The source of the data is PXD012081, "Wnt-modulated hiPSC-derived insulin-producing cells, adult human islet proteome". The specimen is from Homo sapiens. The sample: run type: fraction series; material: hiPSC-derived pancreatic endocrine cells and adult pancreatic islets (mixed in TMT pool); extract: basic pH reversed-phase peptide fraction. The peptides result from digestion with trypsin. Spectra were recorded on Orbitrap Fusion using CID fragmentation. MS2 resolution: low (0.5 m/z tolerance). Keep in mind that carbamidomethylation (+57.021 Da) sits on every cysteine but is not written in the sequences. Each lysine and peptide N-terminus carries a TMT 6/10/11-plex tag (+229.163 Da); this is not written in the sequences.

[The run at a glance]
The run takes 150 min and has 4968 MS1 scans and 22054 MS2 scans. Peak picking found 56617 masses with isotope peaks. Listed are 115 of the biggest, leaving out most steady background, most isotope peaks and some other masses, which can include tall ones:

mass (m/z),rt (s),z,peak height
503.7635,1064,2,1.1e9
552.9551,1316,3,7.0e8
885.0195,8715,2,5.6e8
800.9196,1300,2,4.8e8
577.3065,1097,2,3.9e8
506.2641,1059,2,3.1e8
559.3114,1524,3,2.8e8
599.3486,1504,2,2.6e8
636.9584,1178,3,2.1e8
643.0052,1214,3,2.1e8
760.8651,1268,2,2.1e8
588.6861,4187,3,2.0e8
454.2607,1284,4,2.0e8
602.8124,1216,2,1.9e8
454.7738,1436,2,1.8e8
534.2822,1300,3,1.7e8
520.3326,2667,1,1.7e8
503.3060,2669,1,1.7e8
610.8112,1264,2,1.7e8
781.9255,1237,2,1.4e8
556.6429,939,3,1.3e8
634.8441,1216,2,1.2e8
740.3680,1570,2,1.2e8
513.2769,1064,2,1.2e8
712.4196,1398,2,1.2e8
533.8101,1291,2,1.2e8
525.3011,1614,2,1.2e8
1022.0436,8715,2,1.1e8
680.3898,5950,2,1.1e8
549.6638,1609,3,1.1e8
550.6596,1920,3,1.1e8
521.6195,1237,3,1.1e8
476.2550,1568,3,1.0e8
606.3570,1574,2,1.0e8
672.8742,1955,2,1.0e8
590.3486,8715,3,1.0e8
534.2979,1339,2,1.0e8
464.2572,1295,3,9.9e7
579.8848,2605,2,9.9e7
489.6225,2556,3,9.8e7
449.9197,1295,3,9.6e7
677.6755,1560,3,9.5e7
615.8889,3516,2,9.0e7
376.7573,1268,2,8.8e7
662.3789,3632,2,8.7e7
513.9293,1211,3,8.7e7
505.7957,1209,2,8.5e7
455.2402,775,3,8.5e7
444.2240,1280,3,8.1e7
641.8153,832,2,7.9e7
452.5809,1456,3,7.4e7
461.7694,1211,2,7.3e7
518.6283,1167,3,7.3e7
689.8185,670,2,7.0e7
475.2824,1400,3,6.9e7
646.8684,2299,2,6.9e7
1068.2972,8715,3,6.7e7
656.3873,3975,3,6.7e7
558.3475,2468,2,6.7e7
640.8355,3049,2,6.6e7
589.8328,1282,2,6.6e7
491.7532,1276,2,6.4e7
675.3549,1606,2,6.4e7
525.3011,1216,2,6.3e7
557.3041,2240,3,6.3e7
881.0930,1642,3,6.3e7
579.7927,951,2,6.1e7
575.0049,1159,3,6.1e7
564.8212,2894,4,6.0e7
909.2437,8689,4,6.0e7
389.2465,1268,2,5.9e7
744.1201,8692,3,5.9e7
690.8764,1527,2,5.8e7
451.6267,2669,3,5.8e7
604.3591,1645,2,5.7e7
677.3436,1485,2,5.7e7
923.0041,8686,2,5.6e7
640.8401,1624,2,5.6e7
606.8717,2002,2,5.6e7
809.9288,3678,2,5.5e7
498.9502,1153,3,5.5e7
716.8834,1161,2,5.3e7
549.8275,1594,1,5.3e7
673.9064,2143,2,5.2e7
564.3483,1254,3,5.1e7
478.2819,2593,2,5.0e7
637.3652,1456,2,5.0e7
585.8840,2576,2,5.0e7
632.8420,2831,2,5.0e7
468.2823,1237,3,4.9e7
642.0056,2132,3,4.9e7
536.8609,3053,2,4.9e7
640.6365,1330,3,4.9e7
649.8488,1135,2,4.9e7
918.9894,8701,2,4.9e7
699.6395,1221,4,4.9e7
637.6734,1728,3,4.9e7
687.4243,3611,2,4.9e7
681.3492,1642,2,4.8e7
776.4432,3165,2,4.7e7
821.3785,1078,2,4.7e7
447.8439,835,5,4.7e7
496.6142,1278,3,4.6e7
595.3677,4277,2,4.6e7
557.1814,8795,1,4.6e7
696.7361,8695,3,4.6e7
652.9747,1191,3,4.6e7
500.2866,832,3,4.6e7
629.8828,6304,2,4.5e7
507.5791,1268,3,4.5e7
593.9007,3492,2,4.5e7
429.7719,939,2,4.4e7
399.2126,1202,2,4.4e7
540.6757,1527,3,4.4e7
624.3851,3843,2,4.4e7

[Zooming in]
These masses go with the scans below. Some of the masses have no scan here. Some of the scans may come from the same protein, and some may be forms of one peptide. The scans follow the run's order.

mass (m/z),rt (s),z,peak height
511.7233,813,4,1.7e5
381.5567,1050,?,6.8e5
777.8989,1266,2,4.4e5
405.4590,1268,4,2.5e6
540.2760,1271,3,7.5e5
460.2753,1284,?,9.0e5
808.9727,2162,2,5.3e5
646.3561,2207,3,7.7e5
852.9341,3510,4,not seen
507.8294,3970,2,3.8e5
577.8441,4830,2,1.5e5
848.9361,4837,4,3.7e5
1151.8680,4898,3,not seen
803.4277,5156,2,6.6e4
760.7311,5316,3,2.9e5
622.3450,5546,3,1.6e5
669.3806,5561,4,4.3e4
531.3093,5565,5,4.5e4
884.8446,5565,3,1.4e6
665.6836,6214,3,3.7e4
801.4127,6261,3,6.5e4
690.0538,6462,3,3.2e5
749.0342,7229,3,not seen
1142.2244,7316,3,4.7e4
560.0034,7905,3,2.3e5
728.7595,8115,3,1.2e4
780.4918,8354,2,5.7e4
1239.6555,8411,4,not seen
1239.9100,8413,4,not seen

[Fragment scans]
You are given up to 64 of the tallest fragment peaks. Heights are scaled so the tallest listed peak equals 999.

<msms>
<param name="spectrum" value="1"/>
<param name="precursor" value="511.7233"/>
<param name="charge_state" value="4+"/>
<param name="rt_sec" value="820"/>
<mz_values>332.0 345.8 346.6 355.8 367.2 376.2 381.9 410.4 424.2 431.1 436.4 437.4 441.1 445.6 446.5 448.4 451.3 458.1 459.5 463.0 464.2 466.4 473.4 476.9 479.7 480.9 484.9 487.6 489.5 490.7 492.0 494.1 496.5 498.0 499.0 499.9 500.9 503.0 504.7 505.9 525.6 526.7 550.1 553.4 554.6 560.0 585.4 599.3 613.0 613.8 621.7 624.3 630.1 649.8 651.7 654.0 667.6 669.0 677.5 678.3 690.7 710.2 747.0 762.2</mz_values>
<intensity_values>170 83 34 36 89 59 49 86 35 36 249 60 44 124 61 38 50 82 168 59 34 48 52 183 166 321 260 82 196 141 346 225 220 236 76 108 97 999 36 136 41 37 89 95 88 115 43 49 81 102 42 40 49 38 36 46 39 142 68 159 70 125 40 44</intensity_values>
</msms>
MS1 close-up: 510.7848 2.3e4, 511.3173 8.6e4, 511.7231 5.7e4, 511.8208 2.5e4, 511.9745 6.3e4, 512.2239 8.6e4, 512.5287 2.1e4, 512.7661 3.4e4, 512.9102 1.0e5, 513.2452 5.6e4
Shortlist:
* HWHEACFHCSQCR [0.99]
From: Four and a half LIM domains protein 2 (FHL2, Q14192)
Interpreted peaks: 345.8 = b3++ | 367.2 = b1 | 410.4 = b4++ | 498.0 = y7++ or y11+++ | 550.1 = y4 | 553.4 = b2 | 710.2 = y5

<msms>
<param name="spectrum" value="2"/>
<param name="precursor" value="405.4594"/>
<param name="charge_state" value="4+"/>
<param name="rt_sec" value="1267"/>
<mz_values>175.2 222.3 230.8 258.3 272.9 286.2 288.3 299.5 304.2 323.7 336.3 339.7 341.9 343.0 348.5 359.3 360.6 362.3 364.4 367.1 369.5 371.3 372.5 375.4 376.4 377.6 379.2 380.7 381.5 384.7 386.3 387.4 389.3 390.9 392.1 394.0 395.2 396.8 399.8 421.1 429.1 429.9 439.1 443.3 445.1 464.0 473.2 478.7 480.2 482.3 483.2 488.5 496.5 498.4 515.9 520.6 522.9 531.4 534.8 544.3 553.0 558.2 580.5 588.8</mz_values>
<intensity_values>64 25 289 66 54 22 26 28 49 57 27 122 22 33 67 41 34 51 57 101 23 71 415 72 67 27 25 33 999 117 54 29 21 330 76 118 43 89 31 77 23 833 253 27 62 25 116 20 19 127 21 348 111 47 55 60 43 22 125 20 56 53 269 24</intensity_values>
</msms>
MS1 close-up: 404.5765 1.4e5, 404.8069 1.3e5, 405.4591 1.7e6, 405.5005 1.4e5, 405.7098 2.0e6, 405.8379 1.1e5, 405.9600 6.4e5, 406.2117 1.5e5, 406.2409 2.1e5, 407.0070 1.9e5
Shortlist:
* ERLDDWDRER [0.99]
From: YLP motif-containing protein 1 (YLPM1, P49750)
Interpreted peaks: 230.8 = y3++ | 304.2 = y2 | 359.3 = b1 | 372.5 = b4++ | 381.5 = y5++ | 429.9 = b5++ | 439.1 = y6++ | 482.3 = b9+++ | 496.5 = y7++ | 580.5 = b7++

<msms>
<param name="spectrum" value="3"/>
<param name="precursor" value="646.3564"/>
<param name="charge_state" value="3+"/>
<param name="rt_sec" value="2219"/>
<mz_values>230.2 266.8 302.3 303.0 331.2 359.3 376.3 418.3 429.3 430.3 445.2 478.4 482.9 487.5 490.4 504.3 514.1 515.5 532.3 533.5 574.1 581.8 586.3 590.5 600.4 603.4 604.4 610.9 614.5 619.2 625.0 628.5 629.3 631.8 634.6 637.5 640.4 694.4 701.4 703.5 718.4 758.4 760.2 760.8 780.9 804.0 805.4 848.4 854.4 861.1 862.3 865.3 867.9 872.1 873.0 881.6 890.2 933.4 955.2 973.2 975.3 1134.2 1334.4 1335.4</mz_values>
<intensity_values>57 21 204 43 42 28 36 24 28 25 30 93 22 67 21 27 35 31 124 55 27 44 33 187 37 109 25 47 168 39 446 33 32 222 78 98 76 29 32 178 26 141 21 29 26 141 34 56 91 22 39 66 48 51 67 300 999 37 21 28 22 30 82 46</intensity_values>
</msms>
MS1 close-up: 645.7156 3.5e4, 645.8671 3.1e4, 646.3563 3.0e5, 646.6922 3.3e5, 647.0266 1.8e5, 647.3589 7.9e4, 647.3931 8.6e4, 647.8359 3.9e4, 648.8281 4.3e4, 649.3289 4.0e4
Shortlist:
* TSNPENTVFDAKR [0.98]
From: Endoplasmic reticulum chaperone BiP (HSPA5, P11021)
Interpreted peaks: 302.3 = y3++ | 331.2 = b1 | 418.3 = b2 | 478.4 = b7-H2O++ | 482.9 = y6++ | 504.3 = a3 | 532.3 = y2 or b3 | 586.3 = y3-NH3 | 590.5 = y8++ | 603.4 = y3 | 604.4 = y3 isotope | 701.4 = y4-NH3 | 703.5 = y10++ or b11++ | 718.4 = y4 | 758.4 = b5 | 804.0 = y12++ | 848.4 = y5-NH3 | 854.4 = b6-H2O | 865.3 = y5 | 881.6 = b12++ | 1334.4 = b10 | 1335.4 = b10 isotope

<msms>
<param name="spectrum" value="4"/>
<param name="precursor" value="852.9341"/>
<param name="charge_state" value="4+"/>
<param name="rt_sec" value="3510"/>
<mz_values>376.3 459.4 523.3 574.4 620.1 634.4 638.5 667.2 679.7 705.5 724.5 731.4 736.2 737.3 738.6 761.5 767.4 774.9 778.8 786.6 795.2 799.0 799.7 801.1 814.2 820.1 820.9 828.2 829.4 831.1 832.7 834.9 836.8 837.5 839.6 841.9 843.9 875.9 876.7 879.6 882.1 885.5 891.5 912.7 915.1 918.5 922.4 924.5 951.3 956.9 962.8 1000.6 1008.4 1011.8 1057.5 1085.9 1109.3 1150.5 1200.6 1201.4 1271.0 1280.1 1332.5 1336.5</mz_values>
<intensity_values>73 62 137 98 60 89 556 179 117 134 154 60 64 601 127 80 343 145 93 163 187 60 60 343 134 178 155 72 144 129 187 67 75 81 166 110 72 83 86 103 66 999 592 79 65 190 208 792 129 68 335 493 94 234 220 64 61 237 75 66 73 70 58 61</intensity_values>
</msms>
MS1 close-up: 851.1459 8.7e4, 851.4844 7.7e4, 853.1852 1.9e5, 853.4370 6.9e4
Shortlist:
* AKHTQENCETWGVNGETGTLVDM[+15.9949]K [0.99]
From: T-complex protein 1 subunit gamma (CCT3, P49368)
Interpreted peaks: 376.3 = y1 | 523.3 = y2 | 634.4 = b7++ or b12+++ | 638.5 = y3 | 724.5 = b15+++ | 737.3 = y4 | 767.4 = a3 | 778.8 = b9++ | 801.1 = b17+++ | 829.4 = b10++ | 876.7 = y14++ | 891.5 = b20+++ | 922.4 = b11++ | 924.5 = b21+++ | 951.3 = b12++ or y6 | 962.8 = b22+++ | 1000.6 = b13++ | 1008.4 = y7 | 1057.5 = b14++ | 1085.9 = b15++ | 1150.5 = b16++ | 1271.0 = b19-H2O++ | 1280.1 = b19++ | 1336.5 = b20++

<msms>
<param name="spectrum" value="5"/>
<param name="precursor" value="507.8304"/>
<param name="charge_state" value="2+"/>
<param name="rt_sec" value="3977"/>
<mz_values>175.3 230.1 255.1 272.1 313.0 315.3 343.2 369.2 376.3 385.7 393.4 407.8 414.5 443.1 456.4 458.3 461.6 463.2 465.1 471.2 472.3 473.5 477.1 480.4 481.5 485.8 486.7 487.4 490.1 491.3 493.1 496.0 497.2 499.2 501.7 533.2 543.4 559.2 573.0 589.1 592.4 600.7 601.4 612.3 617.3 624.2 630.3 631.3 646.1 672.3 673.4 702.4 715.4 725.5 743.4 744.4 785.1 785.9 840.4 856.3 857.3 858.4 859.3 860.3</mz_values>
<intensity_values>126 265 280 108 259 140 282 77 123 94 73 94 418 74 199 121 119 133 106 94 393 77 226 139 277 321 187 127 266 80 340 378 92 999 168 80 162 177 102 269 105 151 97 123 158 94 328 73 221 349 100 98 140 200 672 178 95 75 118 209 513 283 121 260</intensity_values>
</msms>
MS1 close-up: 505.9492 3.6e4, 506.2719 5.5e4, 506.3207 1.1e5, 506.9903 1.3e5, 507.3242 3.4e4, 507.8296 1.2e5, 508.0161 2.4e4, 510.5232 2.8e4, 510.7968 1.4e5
Shortlist:
* LLSSLPR [0.90]
* LISSLPR [0.10]
Leucine and isoleucine cannot be told apart here.
From: E3 ubiquitin-protein ligase HERC2 (HERC2, O95714) (or a close relative)
Interpreted peaks, assuming the first: 255.1 = y2-NH3 | 272.1 = y2 | 315.3 = a1 | 343.2 = b1 | 456.4 = b2 | 472.3 = y4 | 499.2 = parent-H2O++ | 543.4 = b3 | 559.2 = y5 | 612.3 = b4-H2O | 630.3 = b4 | 631.3 = b4 isotope | 672.3 = y6 | 673.4 = y6 isotope | 725.5 = b5-H2O | 743.4 = b5 | 744.4 = b5 isotope | 840.4 = b6

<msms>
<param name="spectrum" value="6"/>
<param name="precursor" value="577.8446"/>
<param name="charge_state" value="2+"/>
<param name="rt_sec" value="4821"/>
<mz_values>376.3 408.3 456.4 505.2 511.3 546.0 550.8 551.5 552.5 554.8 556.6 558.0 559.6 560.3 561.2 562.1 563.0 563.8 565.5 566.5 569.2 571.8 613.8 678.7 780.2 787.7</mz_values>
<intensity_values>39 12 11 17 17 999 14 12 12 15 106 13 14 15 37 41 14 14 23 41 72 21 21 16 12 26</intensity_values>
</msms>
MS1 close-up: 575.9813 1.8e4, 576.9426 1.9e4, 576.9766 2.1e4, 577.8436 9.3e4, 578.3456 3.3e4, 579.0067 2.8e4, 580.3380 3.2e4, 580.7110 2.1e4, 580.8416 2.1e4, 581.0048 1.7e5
Shortlist:
* LLM[+15.9949]LYTR [0.90]
From: Nuclear pore complex protein Nup93 (NUP93, Q8N1F7)
Interpreted peaks: no ion series assigned

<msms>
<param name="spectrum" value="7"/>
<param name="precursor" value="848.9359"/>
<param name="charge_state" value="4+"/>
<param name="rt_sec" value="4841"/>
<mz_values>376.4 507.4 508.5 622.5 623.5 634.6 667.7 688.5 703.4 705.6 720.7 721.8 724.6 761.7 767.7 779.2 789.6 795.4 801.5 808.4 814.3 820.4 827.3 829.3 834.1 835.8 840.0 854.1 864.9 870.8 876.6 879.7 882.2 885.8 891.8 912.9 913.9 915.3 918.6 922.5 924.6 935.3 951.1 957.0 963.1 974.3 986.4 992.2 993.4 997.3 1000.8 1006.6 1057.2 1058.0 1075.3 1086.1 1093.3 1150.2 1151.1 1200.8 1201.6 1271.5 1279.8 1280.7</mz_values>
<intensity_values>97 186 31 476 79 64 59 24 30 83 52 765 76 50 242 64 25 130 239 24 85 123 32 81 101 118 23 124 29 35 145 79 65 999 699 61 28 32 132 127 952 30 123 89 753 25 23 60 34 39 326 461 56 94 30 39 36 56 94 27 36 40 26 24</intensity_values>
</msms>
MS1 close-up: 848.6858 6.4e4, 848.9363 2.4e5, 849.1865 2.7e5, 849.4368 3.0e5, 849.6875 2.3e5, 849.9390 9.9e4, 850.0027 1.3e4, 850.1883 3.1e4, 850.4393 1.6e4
Against scan 4, the neutral mass is about 15.99 Da lighter. Shared peaks include that scan's b13++, b14++, b15++, b17+++, b20+++, b21+++, b22+++ and y1. Shifted by that mass: scan 4's y2 to 507.4, y3 to 622.5, y4 to 721.8.
Shortlist:
* AKHTQENCETWGVNGETGTLVDMK [0.99]
From: T-complex protein 1 subunit gamma (CCT3, P49368)
Interpreted peaks: 376.4 = y1 | 507.4 = y2 | 508.5 = y2 isotope | 622.5 = y3 | 623.5 = y3 isotope | 705.6 = b14+++ or b8-H2O++ | 721.8 = y4 | 767.7 = b16+++ or a3 | 795.4 = b3 or b17-H2O+++ | 801.5 = b17+++ | 820.4 = b18+++ | 829.3 = b10++ | 854.1 = b19+++ | 879.7 = b4-NH3 | 891.8 = b20+++ | 922.5 = b11++ | 924.6 = b21+++ | 951.1 = b12++ | 963.1 = b22+++ | 1000.8 = b13++ | 1006.6 = b23+++ or b5-H2O | 1058.0 = b14++ | 1086.1 = b15++ | 1151.1 = b16++ | 1279.8 = y10 | 1280.7 = y10 isotope

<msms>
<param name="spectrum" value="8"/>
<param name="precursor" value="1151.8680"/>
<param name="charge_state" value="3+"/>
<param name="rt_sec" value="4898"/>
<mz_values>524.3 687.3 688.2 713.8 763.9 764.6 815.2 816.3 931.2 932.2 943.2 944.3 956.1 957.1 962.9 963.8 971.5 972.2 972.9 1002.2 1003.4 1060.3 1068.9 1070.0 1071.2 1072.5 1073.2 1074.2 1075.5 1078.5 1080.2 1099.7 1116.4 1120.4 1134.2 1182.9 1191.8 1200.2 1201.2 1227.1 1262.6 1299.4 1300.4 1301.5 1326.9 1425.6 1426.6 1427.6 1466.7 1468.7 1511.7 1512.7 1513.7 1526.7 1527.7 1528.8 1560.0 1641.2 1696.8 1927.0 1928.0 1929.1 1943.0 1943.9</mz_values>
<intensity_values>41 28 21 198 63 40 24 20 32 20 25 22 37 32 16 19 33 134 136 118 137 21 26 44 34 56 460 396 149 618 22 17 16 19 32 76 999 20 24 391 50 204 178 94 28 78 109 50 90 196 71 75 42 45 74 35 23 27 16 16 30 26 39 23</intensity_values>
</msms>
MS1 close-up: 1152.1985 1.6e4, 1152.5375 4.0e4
Shortlist:
* STEQQQAAPEPDPSTMTPQEQQQYWYR [0.99]
From: YLP motif-containing protein 1 (YLPM1, P49750)
Interpreted peaks: 687.3 = y4 | 713.8 = y10++ | 763.9 = y11++ | 815.2 = y5 | 931.2 = b6 | 932.2 = b6 isotope | 943.2 = y6 | 972.2 = y15++ | 1002.2 = b7 | 1068.9 = y17-H2O++ | 1073.2 = b8 | 1074.2 = b8 isotope | 1078.5 = y17++ | 1191.8 = b20++ | 1200.2 = y8 | 1299.4 = b10 | 1300.4 = b10 isotope | 1425.6 = y10 | 1560.0 = y26-H2O++

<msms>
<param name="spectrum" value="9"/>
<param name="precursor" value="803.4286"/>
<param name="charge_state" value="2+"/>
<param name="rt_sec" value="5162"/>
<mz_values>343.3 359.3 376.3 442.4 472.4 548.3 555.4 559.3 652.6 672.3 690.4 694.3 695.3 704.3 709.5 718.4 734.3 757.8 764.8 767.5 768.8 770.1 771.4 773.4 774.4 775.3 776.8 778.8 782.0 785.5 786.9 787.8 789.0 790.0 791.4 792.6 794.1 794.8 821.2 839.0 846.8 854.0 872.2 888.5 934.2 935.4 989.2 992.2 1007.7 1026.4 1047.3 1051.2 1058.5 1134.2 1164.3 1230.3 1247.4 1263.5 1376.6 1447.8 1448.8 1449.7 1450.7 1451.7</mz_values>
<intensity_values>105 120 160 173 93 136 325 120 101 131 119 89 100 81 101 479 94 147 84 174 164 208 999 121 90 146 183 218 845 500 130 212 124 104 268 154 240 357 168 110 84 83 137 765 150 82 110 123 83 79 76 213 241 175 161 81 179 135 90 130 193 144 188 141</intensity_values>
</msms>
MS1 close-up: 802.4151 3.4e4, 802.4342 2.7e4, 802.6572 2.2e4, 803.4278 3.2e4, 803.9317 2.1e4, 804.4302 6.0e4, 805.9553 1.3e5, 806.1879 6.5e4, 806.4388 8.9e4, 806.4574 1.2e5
Shortlist:
* ELSLLSGEVCNR [0.99]
From: Serine/threonine-protein kinase haspin (HASPIN, Q8TF76)
Interpreted peaks: 472.4 = b2 | 548.3 = y4 | 559.3 = b3 | 672.3 = b4 | 734.3 = y6 | 785.5 = b5 | 821.2 = y7 | 872.2 = b6 | 934.2 = y8 | 935.4 = y8 isotope | 1047.3 = y9 | 1058.5 = b8 | 1247.4 = y11

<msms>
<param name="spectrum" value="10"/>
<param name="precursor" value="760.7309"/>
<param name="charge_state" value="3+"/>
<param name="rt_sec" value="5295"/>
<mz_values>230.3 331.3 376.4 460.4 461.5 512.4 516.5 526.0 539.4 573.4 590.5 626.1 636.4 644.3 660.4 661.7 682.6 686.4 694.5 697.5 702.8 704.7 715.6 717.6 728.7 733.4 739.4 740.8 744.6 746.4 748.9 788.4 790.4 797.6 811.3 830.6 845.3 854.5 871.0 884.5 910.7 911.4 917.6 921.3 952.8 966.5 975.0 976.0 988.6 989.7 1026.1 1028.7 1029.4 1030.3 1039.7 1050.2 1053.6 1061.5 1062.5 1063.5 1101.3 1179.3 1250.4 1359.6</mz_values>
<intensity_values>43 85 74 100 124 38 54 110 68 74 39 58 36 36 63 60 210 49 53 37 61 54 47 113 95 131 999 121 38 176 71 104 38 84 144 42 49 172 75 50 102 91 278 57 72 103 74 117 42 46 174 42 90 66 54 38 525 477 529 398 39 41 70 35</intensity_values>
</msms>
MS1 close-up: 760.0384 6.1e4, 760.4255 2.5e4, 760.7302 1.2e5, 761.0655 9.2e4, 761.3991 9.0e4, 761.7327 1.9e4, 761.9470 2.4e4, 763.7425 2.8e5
Shortlist:
* TEISGAEIAEEMEKER [0.99]
From: Arf-GAP with SH3 domain, ANK repeat and PH domain-containing protein 2 (ASAP2, O43150)
Interpreted peaks: 331.3 = b1 | 460.4 = b2 | 461.5 = y5++ | 526.0 = y6++ | 573.4 = b3 | 590.5 = y7++ | 626.1 = y8++ | 660.4 = b4 | 682.6 = y9++ | 717.6 = b5 | 788.4 = b6 | 790.4 = y4 | 811.3 = y12++ | 854.5 = y13++ | 917.6 = b7 | 966.5 = y15-H2O++ | 976.0 = y15++ | 1053.6 = b15++ | 1359.6 = b11

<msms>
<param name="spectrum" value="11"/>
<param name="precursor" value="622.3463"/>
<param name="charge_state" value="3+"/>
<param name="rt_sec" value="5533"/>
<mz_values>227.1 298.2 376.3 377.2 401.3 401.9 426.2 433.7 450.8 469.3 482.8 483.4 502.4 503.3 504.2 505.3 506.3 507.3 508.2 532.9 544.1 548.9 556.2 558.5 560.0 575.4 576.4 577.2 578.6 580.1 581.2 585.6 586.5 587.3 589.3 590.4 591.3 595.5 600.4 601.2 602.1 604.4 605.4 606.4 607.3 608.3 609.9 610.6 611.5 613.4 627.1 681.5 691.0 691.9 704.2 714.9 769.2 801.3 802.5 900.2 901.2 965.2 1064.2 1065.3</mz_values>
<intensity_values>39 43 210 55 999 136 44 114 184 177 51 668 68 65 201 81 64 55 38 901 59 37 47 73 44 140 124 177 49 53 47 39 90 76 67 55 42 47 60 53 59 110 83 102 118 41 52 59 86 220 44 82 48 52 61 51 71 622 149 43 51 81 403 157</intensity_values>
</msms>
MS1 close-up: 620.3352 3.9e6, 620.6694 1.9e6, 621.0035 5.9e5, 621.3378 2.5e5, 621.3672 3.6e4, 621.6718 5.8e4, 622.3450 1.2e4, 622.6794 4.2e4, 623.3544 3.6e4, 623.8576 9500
Shortlist:
* DFYNPVVPEAQK [0.99]
From: Claudin-3 (CLDN3, O15551)
Interpreted peaks: 376.3 = y1 | 377.2 = y1 isotope | 401.3 = y5++ | 433.7 = b5++ | 450.8 = y6++ | 483.4 = b6++ | 504.2 = y2 | 505.3 = y2 isotope | 532.9 = b7++ | 548.9 = y8++ | 575.4 = y3 | 627.1 = a3 | 681.5 = b10++ | 704.2 = y4 | 769.2 = b4 | 801.3 = y5 | 802.5 = y5 isotope | 965.2 = b6 | 1064.2 = b7 | 1065.3 = b7 isotope

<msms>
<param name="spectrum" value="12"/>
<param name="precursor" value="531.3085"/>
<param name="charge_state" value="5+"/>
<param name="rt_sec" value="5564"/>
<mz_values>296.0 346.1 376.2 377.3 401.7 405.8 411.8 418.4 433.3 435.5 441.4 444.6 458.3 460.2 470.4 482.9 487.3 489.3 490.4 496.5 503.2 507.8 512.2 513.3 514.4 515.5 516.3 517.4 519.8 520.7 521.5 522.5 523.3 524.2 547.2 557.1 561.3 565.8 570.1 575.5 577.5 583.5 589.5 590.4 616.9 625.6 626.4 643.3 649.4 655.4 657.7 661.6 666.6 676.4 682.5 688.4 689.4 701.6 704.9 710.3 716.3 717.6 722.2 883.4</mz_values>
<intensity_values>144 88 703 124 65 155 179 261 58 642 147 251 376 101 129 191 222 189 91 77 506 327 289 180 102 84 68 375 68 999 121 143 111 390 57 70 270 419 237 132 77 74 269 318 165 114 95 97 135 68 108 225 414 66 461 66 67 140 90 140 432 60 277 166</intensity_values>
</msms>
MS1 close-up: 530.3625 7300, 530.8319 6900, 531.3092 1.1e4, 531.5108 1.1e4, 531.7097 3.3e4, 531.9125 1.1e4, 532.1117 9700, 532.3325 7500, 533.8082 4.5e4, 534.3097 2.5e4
Shortlist:
* KSQIFSTASDNQPTVTIK [0.99]
From: Endoplasmic reticulum chaperone BiP (HSPA5, P11021)
Interpreted peaks: 376.2 = y1 | 377.3 = y1 isotope | 401.7 = b3++ | 458.3 = b4++ | 489.3 = y2 | 575.5 = b6++ | 590.4 = y3 | 661.6 = b8++ | 666.6 = y10++ | 689.4 = y4 | 704.9 = b9++ | 883.4 = b12++

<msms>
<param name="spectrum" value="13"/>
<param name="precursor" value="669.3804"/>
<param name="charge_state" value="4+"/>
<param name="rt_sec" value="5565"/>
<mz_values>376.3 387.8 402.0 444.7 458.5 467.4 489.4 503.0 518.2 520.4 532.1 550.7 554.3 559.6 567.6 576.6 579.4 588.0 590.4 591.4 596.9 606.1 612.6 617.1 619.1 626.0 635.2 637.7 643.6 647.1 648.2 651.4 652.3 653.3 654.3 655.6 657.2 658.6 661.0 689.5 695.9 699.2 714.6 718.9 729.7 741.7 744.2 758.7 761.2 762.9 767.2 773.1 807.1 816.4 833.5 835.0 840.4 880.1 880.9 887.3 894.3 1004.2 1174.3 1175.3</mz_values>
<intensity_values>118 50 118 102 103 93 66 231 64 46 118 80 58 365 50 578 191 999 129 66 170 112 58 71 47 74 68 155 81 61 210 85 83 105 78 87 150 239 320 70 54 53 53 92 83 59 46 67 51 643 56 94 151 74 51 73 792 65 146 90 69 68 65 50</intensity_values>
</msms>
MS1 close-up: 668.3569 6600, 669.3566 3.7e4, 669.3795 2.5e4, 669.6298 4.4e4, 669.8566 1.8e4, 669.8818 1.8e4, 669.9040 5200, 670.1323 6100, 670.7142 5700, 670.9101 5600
Against scan 12, this peptide measures about 21.99 Da heavier. Shared peaks include that scan's b3++, b4++, y1, y2, y3 and y4.
Shortlist:
* KSQIFSTASDNQPTVTIK and a sodium ion in place of a proton (+21.982 Da), position not fixed by the fragments [0.90]
From: Endoplasmic reticulum chaperone BiP (HSPA5, P11021)
Interpreted peaks: 376.3 = y1 | 402.0 = b3++ | 458.5 = b4++ | 489.4 = y2 | 532.1 = b5++ | 559.6 = a1 | 590.4 = y3 | 591.4 = y3 isotope | 689.5 = y4 | 807.1 = y13++ | 880.9 = y14++

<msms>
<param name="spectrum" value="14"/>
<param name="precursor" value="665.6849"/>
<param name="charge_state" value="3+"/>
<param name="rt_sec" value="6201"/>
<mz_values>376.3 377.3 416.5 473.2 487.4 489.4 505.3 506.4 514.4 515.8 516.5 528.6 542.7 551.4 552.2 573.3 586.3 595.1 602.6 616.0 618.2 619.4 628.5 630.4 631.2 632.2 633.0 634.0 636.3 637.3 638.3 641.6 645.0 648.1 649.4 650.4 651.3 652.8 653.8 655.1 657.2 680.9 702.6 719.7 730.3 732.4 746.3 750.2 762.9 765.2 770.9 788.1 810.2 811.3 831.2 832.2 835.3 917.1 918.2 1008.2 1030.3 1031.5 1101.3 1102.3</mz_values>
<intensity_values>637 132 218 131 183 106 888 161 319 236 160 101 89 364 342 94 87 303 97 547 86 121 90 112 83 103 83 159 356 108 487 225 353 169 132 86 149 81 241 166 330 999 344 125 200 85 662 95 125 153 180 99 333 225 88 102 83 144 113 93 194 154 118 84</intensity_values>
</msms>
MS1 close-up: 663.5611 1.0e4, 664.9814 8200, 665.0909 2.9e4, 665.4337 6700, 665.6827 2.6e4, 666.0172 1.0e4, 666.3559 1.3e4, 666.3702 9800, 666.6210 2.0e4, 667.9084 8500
Shortlist:
* TEISGAEIAEEMEK [0.99]
From: Arf-GAP with SH3 domain, ANK repeat and PH domain-containing protein 2 (ASAP2, O43150)
Interpreted peaks: 376.3 = y1 | 377.3 = y1 isotope | 505.3 = y2 | 506.4 = y2 isotope | 515.8 = b8++ | 551.4 = b9++ | 573.3 = b3 | 616.0 = b10++ | 636.3 = y3 | 637.3 = y3 isotope | 746.3 = b12++ | 765.2 = y4 | 810.2 = b13++

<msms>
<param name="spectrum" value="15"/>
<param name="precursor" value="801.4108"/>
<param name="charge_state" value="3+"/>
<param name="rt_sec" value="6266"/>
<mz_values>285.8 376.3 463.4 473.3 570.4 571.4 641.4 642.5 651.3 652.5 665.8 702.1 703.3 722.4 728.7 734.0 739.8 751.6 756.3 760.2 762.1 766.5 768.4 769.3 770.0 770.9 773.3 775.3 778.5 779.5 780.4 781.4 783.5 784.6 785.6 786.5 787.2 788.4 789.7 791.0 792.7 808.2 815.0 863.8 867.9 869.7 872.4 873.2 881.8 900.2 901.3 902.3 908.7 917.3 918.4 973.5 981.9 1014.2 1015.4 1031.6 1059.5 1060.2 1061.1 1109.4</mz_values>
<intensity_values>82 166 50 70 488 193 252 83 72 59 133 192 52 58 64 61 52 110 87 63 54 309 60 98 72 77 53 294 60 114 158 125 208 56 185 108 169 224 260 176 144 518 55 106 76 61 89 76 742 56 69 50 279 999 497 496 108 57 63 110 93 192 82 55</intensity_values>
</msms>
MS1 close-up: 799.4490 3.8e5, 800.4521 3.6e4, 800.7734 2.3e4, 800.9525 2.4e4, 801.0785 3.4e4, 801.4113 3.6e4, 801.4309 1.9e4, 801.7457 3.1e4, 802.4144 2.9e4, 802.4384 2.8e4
Shortlist:
* VDEEPTNEEDNLFAPPK [0.90]
From: Isoform 6 of WASH complex subunit 2C (WASHC2C, Q9Y4E1-5)
Interpreted peaks: 285.8 = y3++ | 376.3 = y1 | 473.3 = y2 | 570.4 = y3 | 571.4 = y3 isotope | 641.4 = y4 | 642.5 = y4 isotope | 751.6 = b11++ or y11++ | 788.4 = y5 | 808.2 = b12++ | 872.4 = b13-H2O++ or a6 | 881.8 = b13++ | 900.2 = b6 | 917.3 = b14++

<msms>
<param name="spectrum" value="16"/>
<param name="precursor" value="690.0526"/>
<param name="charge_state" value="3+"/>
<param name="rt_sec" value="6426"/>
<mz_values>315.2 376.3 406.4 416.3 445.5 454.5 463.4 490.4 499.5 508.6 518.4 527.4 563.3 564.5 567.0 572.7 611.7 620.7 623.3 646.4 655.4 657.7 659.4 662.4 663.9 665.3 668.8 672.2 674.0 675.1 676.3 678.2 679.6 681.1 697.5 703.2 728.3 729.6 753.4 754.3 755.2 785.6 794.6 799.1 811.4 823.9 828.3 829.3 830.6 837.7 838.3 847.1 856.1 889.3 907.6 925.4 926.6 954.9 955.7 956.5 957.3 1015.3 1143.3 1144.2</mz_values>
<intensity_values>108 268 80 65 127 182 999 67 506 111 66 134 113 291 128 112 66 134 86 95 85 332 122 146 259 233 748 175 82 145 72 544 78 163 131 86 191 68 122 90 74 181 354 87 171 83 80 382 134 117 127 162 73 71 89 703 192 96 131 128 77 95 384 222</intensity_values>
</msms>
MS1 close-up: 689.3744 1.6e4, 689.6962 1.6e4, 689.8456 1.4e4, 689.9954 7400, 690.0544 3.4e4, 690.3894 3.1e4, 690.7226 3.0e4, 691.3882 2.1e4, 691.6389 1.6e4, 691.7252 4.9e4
Shortlist:
* NTVLATWQPYTTSK [0.99]
From: Eukaryotic translation initiation factor 2A (EIF2A, Q9BY44)
Interpreted peaks: 376.3 = y1 | 463.4 = y2 or y6++ | 499.5 = b7-H2O++ | 508.6 = b7++ | 518.4 = y7-H2O++ | 527.4 = y7++ | 563.3 = b8-H2O++ | 564.5 = y3 | 572.7 = b8++ | 620.7 = b9++ or y8++ | 665.3 = y4 | 728.3 = b5 | 794.6 = b12-H2O++ | 811.4 = y5-NH3 or b6-H2O | 828.3 = y5 | 829.3 = b6 | 847.1 = b13++ | 907.6 = y6-H2O | 925.4 = y6 | 926.6 = y6 isotope

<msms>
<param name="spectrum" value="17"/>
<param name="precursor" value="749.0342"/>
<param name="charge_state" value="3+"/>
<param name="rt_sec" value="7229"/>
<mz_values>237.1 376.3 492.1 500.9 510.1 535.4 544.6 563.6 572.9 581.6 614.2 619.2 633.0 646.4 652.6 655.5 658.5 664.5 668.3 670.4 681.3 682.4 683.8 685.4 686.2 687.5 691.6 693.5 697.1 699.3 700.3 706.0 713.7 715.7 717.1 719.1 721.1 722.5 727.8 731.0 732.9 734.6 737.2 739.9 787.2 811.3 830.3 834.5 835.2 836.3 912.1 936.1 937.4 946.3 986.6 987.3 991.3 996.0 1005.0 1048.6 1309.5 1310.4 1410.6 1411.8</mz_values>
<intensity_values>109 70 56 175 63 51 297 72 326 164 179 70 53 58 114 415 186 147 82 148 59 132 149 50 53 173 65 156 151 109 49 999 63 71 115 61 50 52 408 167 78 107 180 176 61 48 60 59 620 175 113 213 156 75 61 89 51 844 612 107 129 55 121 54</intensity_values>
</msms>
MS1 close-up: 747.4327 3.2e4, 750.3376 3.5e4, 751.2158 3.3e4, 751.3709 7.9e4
Shortlist:
* ATLVESSTSGFTPGGGGSSVSM [0.90]
From: Nuclear autoantigenic sperm protein (NASP, P49321)
Interpreted peaks: 237.1 = y2 | 492.1 = y5-H2O | 510.1 = y5 | 581.6 = b10++ | 614.2 = b4 | 655.5 = b11++ | 681.3 = y8 | 706.0 = b12++ | 811.3 = b15++ | 830.3 = b6 | 835.2 = y10 | 836.3 = y10 isotope | 912.1 = b18++ | 936.1 = y11 | 946.3 = b19-H2O++ | 996.0 = b20-H2O++ | 1005.0 = b20++ | 1048.6 = b21++ | 1309.5 = b11 | 1310.4 = b11 isotope | 1410.6 = b12 | 1411.8 = b12 isotope

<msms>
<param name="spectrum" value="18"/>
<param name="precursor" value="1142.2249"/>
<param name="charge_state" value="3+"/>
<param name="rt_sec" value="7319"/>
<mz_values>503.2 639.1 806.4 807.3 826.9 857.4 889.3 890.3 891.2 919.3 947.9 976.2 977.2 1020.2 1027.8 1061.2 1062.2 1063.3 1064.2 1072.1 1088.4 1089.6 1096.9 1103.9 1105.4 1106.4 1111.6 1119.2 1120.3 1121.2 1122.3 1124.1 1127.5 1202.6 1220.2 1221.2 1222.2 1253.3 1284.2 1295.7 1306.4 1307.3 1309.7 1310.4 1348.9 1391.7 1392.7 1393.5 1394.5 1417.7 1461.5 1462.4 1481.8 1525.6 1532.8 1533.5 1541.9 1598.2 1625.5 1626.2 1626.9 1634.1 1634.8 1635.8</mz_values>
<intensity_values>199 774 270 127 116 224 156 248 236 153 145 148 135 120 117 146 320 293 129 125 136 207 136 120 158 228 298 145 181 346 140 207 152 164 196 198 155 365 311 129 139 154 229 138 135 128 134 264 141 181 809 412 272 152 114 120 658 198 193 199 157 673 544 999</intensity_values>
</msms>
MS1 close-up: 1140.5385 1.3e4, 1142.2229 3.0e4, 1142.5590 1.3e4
Shortlist: no confident match

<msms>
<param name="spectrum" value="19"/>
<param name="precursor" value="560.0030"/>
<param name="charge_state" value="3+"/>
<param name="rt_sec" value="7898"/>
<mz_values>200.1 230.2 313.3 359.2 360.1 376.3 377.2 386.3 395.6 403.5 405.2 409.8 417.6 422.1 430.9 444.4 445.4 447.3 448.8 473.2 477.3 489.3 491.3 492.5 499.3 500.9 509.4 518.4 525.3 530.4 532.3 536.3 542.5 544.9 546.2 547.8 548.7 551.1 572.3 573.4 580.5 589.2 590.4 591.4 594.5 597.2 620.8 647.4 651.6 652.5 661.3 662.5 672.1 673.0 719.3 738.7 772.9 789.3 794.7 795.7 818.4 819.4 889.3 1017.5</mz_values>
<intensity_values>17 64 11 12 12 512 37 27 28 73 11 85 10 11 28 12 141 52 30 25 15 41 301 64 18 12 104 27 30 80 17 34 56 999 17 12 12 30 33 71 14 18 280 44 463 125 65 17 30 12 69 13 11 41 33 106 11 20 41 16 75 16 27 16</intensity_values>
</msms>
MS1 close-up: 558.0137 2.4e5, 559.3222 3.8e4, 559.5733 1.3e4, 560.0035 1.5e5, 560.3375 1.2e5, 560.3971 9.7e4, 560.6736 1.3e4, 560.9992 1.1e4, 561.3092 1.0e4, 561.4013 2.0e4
Shortlist:
* FQTLVAQAVDK [0.99]
From: Putative nucleotidyltransferase MAB21L1 (MAB21L1, Q13394) (or a close relative)
Interpreted peaks: 376.3 = y1 | 377.2 = b1 | 386.3 = y5-H2O++ | 409.8 = b5++ | 430.9 = y6++ | 445.4 = b6++ | 473.2 = y2-H2O | 491.3 = y2 | 509.4 = b7++ | 544.9 = b8++ | 572.3 = y3-H2O | 573.4 = y3-NH3 | 590.4 = y3 | 591.4 = y3 isotope | 594.5 = b9++ | 651.6 = y10++ | 661.3 = y4 | 662.5 = y4 isotope | 719.3 = b4 | 818.4 = b5 | 819.4 = b5 isotope

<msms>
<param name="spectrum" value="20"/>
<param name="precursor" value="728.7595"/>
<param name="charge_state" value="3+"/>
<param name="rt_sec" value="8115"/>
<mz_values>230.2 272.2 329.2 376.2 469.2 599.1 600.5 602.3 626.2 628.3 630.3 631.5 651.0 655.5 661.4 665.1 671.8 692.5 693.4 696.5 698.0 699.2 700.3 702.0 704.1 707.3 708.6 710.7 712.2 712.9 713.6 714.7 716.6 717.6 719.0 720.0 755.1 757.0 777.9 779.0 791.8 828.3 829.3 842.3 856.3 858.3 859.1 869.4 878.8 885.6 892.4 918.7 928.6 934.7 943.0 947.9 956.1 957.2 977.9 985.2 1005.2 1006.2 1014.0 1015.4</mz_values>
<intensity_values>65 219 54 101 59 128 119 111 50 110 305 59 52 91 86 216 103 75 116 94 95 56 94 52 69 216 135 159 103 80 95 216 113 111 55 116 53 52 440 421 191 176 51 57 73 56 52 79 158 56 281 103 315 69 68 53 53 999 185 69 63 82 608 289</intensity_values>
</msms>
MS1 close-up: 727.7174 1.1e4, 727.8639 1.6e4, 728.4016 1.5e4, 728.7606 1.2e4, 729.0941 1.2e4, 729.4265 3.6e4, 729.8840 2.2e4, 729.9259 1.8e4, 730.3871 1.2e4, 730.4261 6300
Shortlist:
* VVSDVLKEVEVQEPR [0.99]
From: Putative nucleotidyltransferase MAB21L1 (MAB21L1, Q13394) (or a close relative)
Interpreted peaks: 272.2 = y2 | 329.2 = b1 | 600.5 = b7++ | 602.3 = a4 | 628.3 = y5 | 630.3 = b4 | 631.5 = b4 isotope | 665.1 = b8++ | 671.8 = y9++ | 714.7 = b9++ | 777.9 = y11++ | 856.3 = y7 | 878.8 = y13++ | 892.4 = b12++ | 928.6 = y14++ | 957.2 = b13++

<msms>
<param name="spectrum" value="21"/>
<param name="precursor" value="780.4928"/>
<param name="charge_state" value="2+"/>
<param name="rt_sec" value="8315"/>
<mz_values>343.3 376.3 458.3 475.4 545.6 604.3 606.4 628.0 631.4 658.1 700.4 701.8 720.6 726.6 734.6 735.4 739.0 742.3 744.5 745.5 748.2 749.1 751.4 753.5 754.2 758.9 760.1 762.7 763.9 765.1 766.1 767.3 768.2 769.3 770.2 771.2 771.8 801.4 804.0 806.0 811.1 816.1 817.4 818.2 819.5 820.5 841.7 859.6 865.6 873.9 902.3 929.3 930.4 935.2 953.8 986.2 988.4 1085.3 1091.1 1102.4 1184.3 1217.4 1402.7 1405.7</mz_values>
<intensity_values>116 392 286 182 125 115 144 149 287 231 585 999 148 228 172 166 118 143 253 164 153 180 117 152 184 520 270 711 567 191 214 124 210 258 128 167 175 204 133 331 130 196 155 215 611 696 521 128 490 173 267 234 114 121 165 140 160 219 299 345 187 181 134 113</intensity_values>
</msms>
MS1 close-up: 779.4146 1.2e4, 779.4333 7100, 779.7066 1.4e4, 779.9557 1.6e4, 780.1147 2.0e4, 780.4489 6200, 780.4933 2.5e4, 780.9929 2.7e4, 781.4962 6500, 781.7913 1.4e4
Shortlist:
* IDSLTGLGVVK [0.99]
From: E3 ubiquitin-protein ligase HERC2 (HERC2, O95714)
Interpreted peaks: 376.3 = y1 | 458.3 = b2 or y2-NH3 | 631.4 = y4 | 658.1 = b4 | 771.2 = parent-H2O++ | 801.4 = y6 | 816.1 = b6 | 902.3 = y7 | 929.3 = b7 | 930.4 = b7 isotope | 986.2 = b8 | 1085.3 = b9 | 1102.4 = y9 | 1184.3 = b10 | 1217.4 = y10

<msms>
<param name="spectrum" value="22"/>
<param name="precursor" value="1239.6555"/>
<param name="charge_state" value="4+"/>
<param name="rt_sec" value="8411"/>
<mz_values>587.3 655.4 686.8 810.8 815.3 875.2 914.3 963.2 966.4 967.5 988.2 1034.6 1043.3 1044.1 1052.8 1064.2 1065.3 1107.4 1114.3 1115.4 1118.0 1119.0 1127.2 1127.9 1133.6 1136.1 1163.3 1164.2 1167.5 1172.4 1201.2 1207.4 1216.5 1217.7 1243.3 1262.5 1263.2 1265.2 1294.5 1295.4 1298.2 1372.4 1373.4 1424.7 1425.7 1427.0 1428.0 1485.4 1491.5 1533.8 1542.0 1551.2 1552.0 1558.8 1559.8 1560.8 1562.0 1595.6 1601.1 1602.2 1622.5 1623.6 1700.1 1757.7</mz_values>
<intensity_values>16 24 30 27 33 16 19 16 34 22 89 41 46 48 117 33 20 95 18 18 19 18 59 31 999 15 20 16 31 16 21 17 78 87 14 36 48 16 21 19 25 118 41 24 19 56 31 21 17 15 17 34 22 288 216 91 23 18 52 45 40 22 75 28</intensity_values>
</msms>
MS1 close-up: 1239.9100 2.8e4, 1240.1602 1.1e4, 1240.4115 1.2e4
Shortlist:
* QGTAVEVEAESLDPTVKPVDVGGDEPEEKVVTSENEAGK [0.99]
From: Nuclear autoantigenic sperm protein (NASP, P49321)
Interpreted peaks: 815.3 = b6 | 988.2 = y14++ | 1043.3 = b8 | 1052.8 = y15++ | 1064.2 = y8 | 1065.3 = y8 isotope | 1107.4 = b17++ | 1133.6 = y26+++ | 1216.5 = y19++ | 1372.4 = y22++ | 1558.8 = b13 | 1559.8 = b13 isotope

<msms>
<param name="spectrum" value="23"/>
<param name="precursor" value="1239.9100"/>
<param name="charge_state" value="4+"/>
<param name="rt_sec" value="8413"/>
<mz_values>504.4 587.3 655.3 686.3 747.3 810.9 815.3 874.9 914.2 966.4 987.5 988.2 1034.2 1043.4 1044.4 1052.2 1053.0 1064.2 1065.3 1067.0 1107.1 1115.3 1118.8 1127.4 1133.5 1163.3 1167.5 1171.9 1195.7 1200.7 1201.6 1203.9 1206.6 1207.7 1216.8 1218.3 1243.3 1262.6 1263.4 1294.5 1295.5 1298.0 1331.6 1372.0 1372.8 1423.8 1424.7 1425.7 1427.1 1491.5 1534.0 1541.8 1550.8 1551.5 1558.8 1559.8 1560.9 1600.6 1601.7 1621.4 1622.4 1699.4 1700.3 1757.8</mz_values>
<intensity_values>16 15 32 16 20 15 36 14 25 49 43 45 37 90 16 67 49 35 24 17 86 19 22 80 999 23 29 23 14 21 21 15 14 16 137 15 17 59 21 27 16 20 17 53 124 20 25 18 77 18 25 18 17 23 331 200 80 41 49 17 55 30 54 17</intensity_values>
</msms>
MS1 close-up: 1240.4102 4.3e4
Shortlist:
* QGTAVEVEAESLDPTVKPVDVGGDEPEEKVVTSENEAGK picked at isotope +1 [0.98]
From: Nuclear autoantigenic sperm protein (NASP, P49321)
Interpreted peaks: 686.3 = b5 | 747.3 = y5 | 815.3 = b6 | 1043.4 = b8 | 1044.4 = b8 isotope | 1064.2 = y8 | 1065.3 = y8 isotope | 1107.1 = b17++ | 1127.4 = y26-H2O+++ or y26-NH3+++ | 1133.5 = y26+++ | 1216.8 = y19++ | 1372.0 = y22++ | 1427.1 = b24++ | 1558.8 = b13 | 1559.8 = b13 isotope | 1601.7 = y11-H2O | 1699.4 = y26++

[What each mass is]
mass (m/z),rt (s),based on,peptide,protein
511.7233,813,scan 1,HWHEACFHCSQCR,FHL2
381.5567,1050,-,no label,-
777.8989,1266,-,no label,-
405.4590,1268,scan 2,ERLDDWDRER,YLPM1
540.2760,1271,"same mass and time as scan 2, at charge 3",ERLDDWDRER,YLPM1
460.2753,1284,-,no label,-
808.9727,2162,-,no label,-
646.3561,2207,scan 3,TSNPENTVFDAKR,HSPA5
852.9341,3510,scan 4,AKHTQENCETWGVNGETGTLVDM[+15.9949]K,CCT3
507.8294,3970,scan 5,LLSSLPR,HERC2 (or a close relative)
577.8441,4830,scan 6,LLM[+15.9949]LYTR,NUP93
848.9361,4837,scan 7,AKHTQENCETWGVNGETGTLVDMK,CCT3
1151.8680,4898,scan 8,STEQQQAAPEPDPSTMTPQEQQQYWYR,YLPM1
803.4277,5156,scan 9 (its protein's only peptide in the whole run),ELSLLSGEVCNR,HASPIN (rests on one peptide)
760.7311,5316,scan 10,TEISGAEIAEEMEKER,ASAP2
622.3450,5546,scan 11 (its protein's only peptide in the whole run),DFYNPVVPEAQK,CLDN3 (rests on one peptide)
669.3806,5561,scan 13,"KSQIFSTASDNQPTVTIK, carrying a sodium ion in place of a proton (+21.982 Da) at an undetermined site",HSPA5
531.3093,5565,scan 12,KSQIFSTASDNQPTVTIK,HSPA5
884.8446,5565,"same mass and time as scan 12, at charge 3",KSQIFSTASDNQPTVTIK,HSPA5
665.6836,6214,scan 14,TEISGAEIAEEMEK,ASAP2
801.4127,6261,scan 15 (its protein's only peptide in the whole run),VDEEPTNEEDNLFAPPK,WASHC2C (rests on one peptide)
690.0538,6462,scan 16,NTVLATWQPYTTSK,EIF2A
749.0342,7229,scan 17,ATLVESSTSGFTPGGGGSSVSM,NASP
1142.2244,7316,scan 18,no label,-
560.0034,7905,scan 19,FQTLVAQAVDK,MAB21L1 (or a close relative)
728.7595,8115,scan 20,VVSDVLKEVEVQEPR,MAB21L1 (or a close relative)
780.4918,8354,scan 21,IDSLTGLGVVK,HERC2
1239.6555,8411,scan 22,QGTAVEVEAESLDPTVKPVDVGGDEPEEKVVTSENEAGK,NASP
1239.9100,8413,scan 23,QGTAVEVEAESLDPTVKPVDVGGDEPEEKVVTSENEAGK picked at isotope +1,NASP

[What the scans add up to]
- Scans 2 and 8: 2 peptides of YLP motif-containing protein 1 (YLPM1, P49750). These scans cover residues 273-299 and 1216-1225 of its 2146 residues.
- Scans 3, 12 and 13: 2 peptides of Endoplasmic reticulum chaperone BiP (HSPA5, P11021). These scans cover residues 85-97 and 447-464 of its 654 residues.
- Scans 5 and 21: 2 peptides of E3 ubiquitin-protein ligase HERC2 (HERC2, O95714). These scans cover residues 1536-1542 and 4191-4201 of its 4834 residues. 1 of the peptides could also come from a close relative.
- Scans 10 and 14: 2 peptides of Arf-GAP with SH3 domain, ANK repeat and PH domain-containing protein 2 (ASAP2, O43150). These scans cover residues 176-191 of its 1006 residues.
- Scans 17, 22 and 23: 2 peptides of Nuclear autoantigenic sperm protein (NASP, P49321). These scans cover residues 289-327 and 672-693 of its 788 residues.
- Scans 19 and 20: 2 peptides of Putative nucleotidyltransferase MAB21L1 (MAB21L1, Q13394). These scans cover residues 37-51 and 132-142 of its 359 residues. Each could also come from a close relative.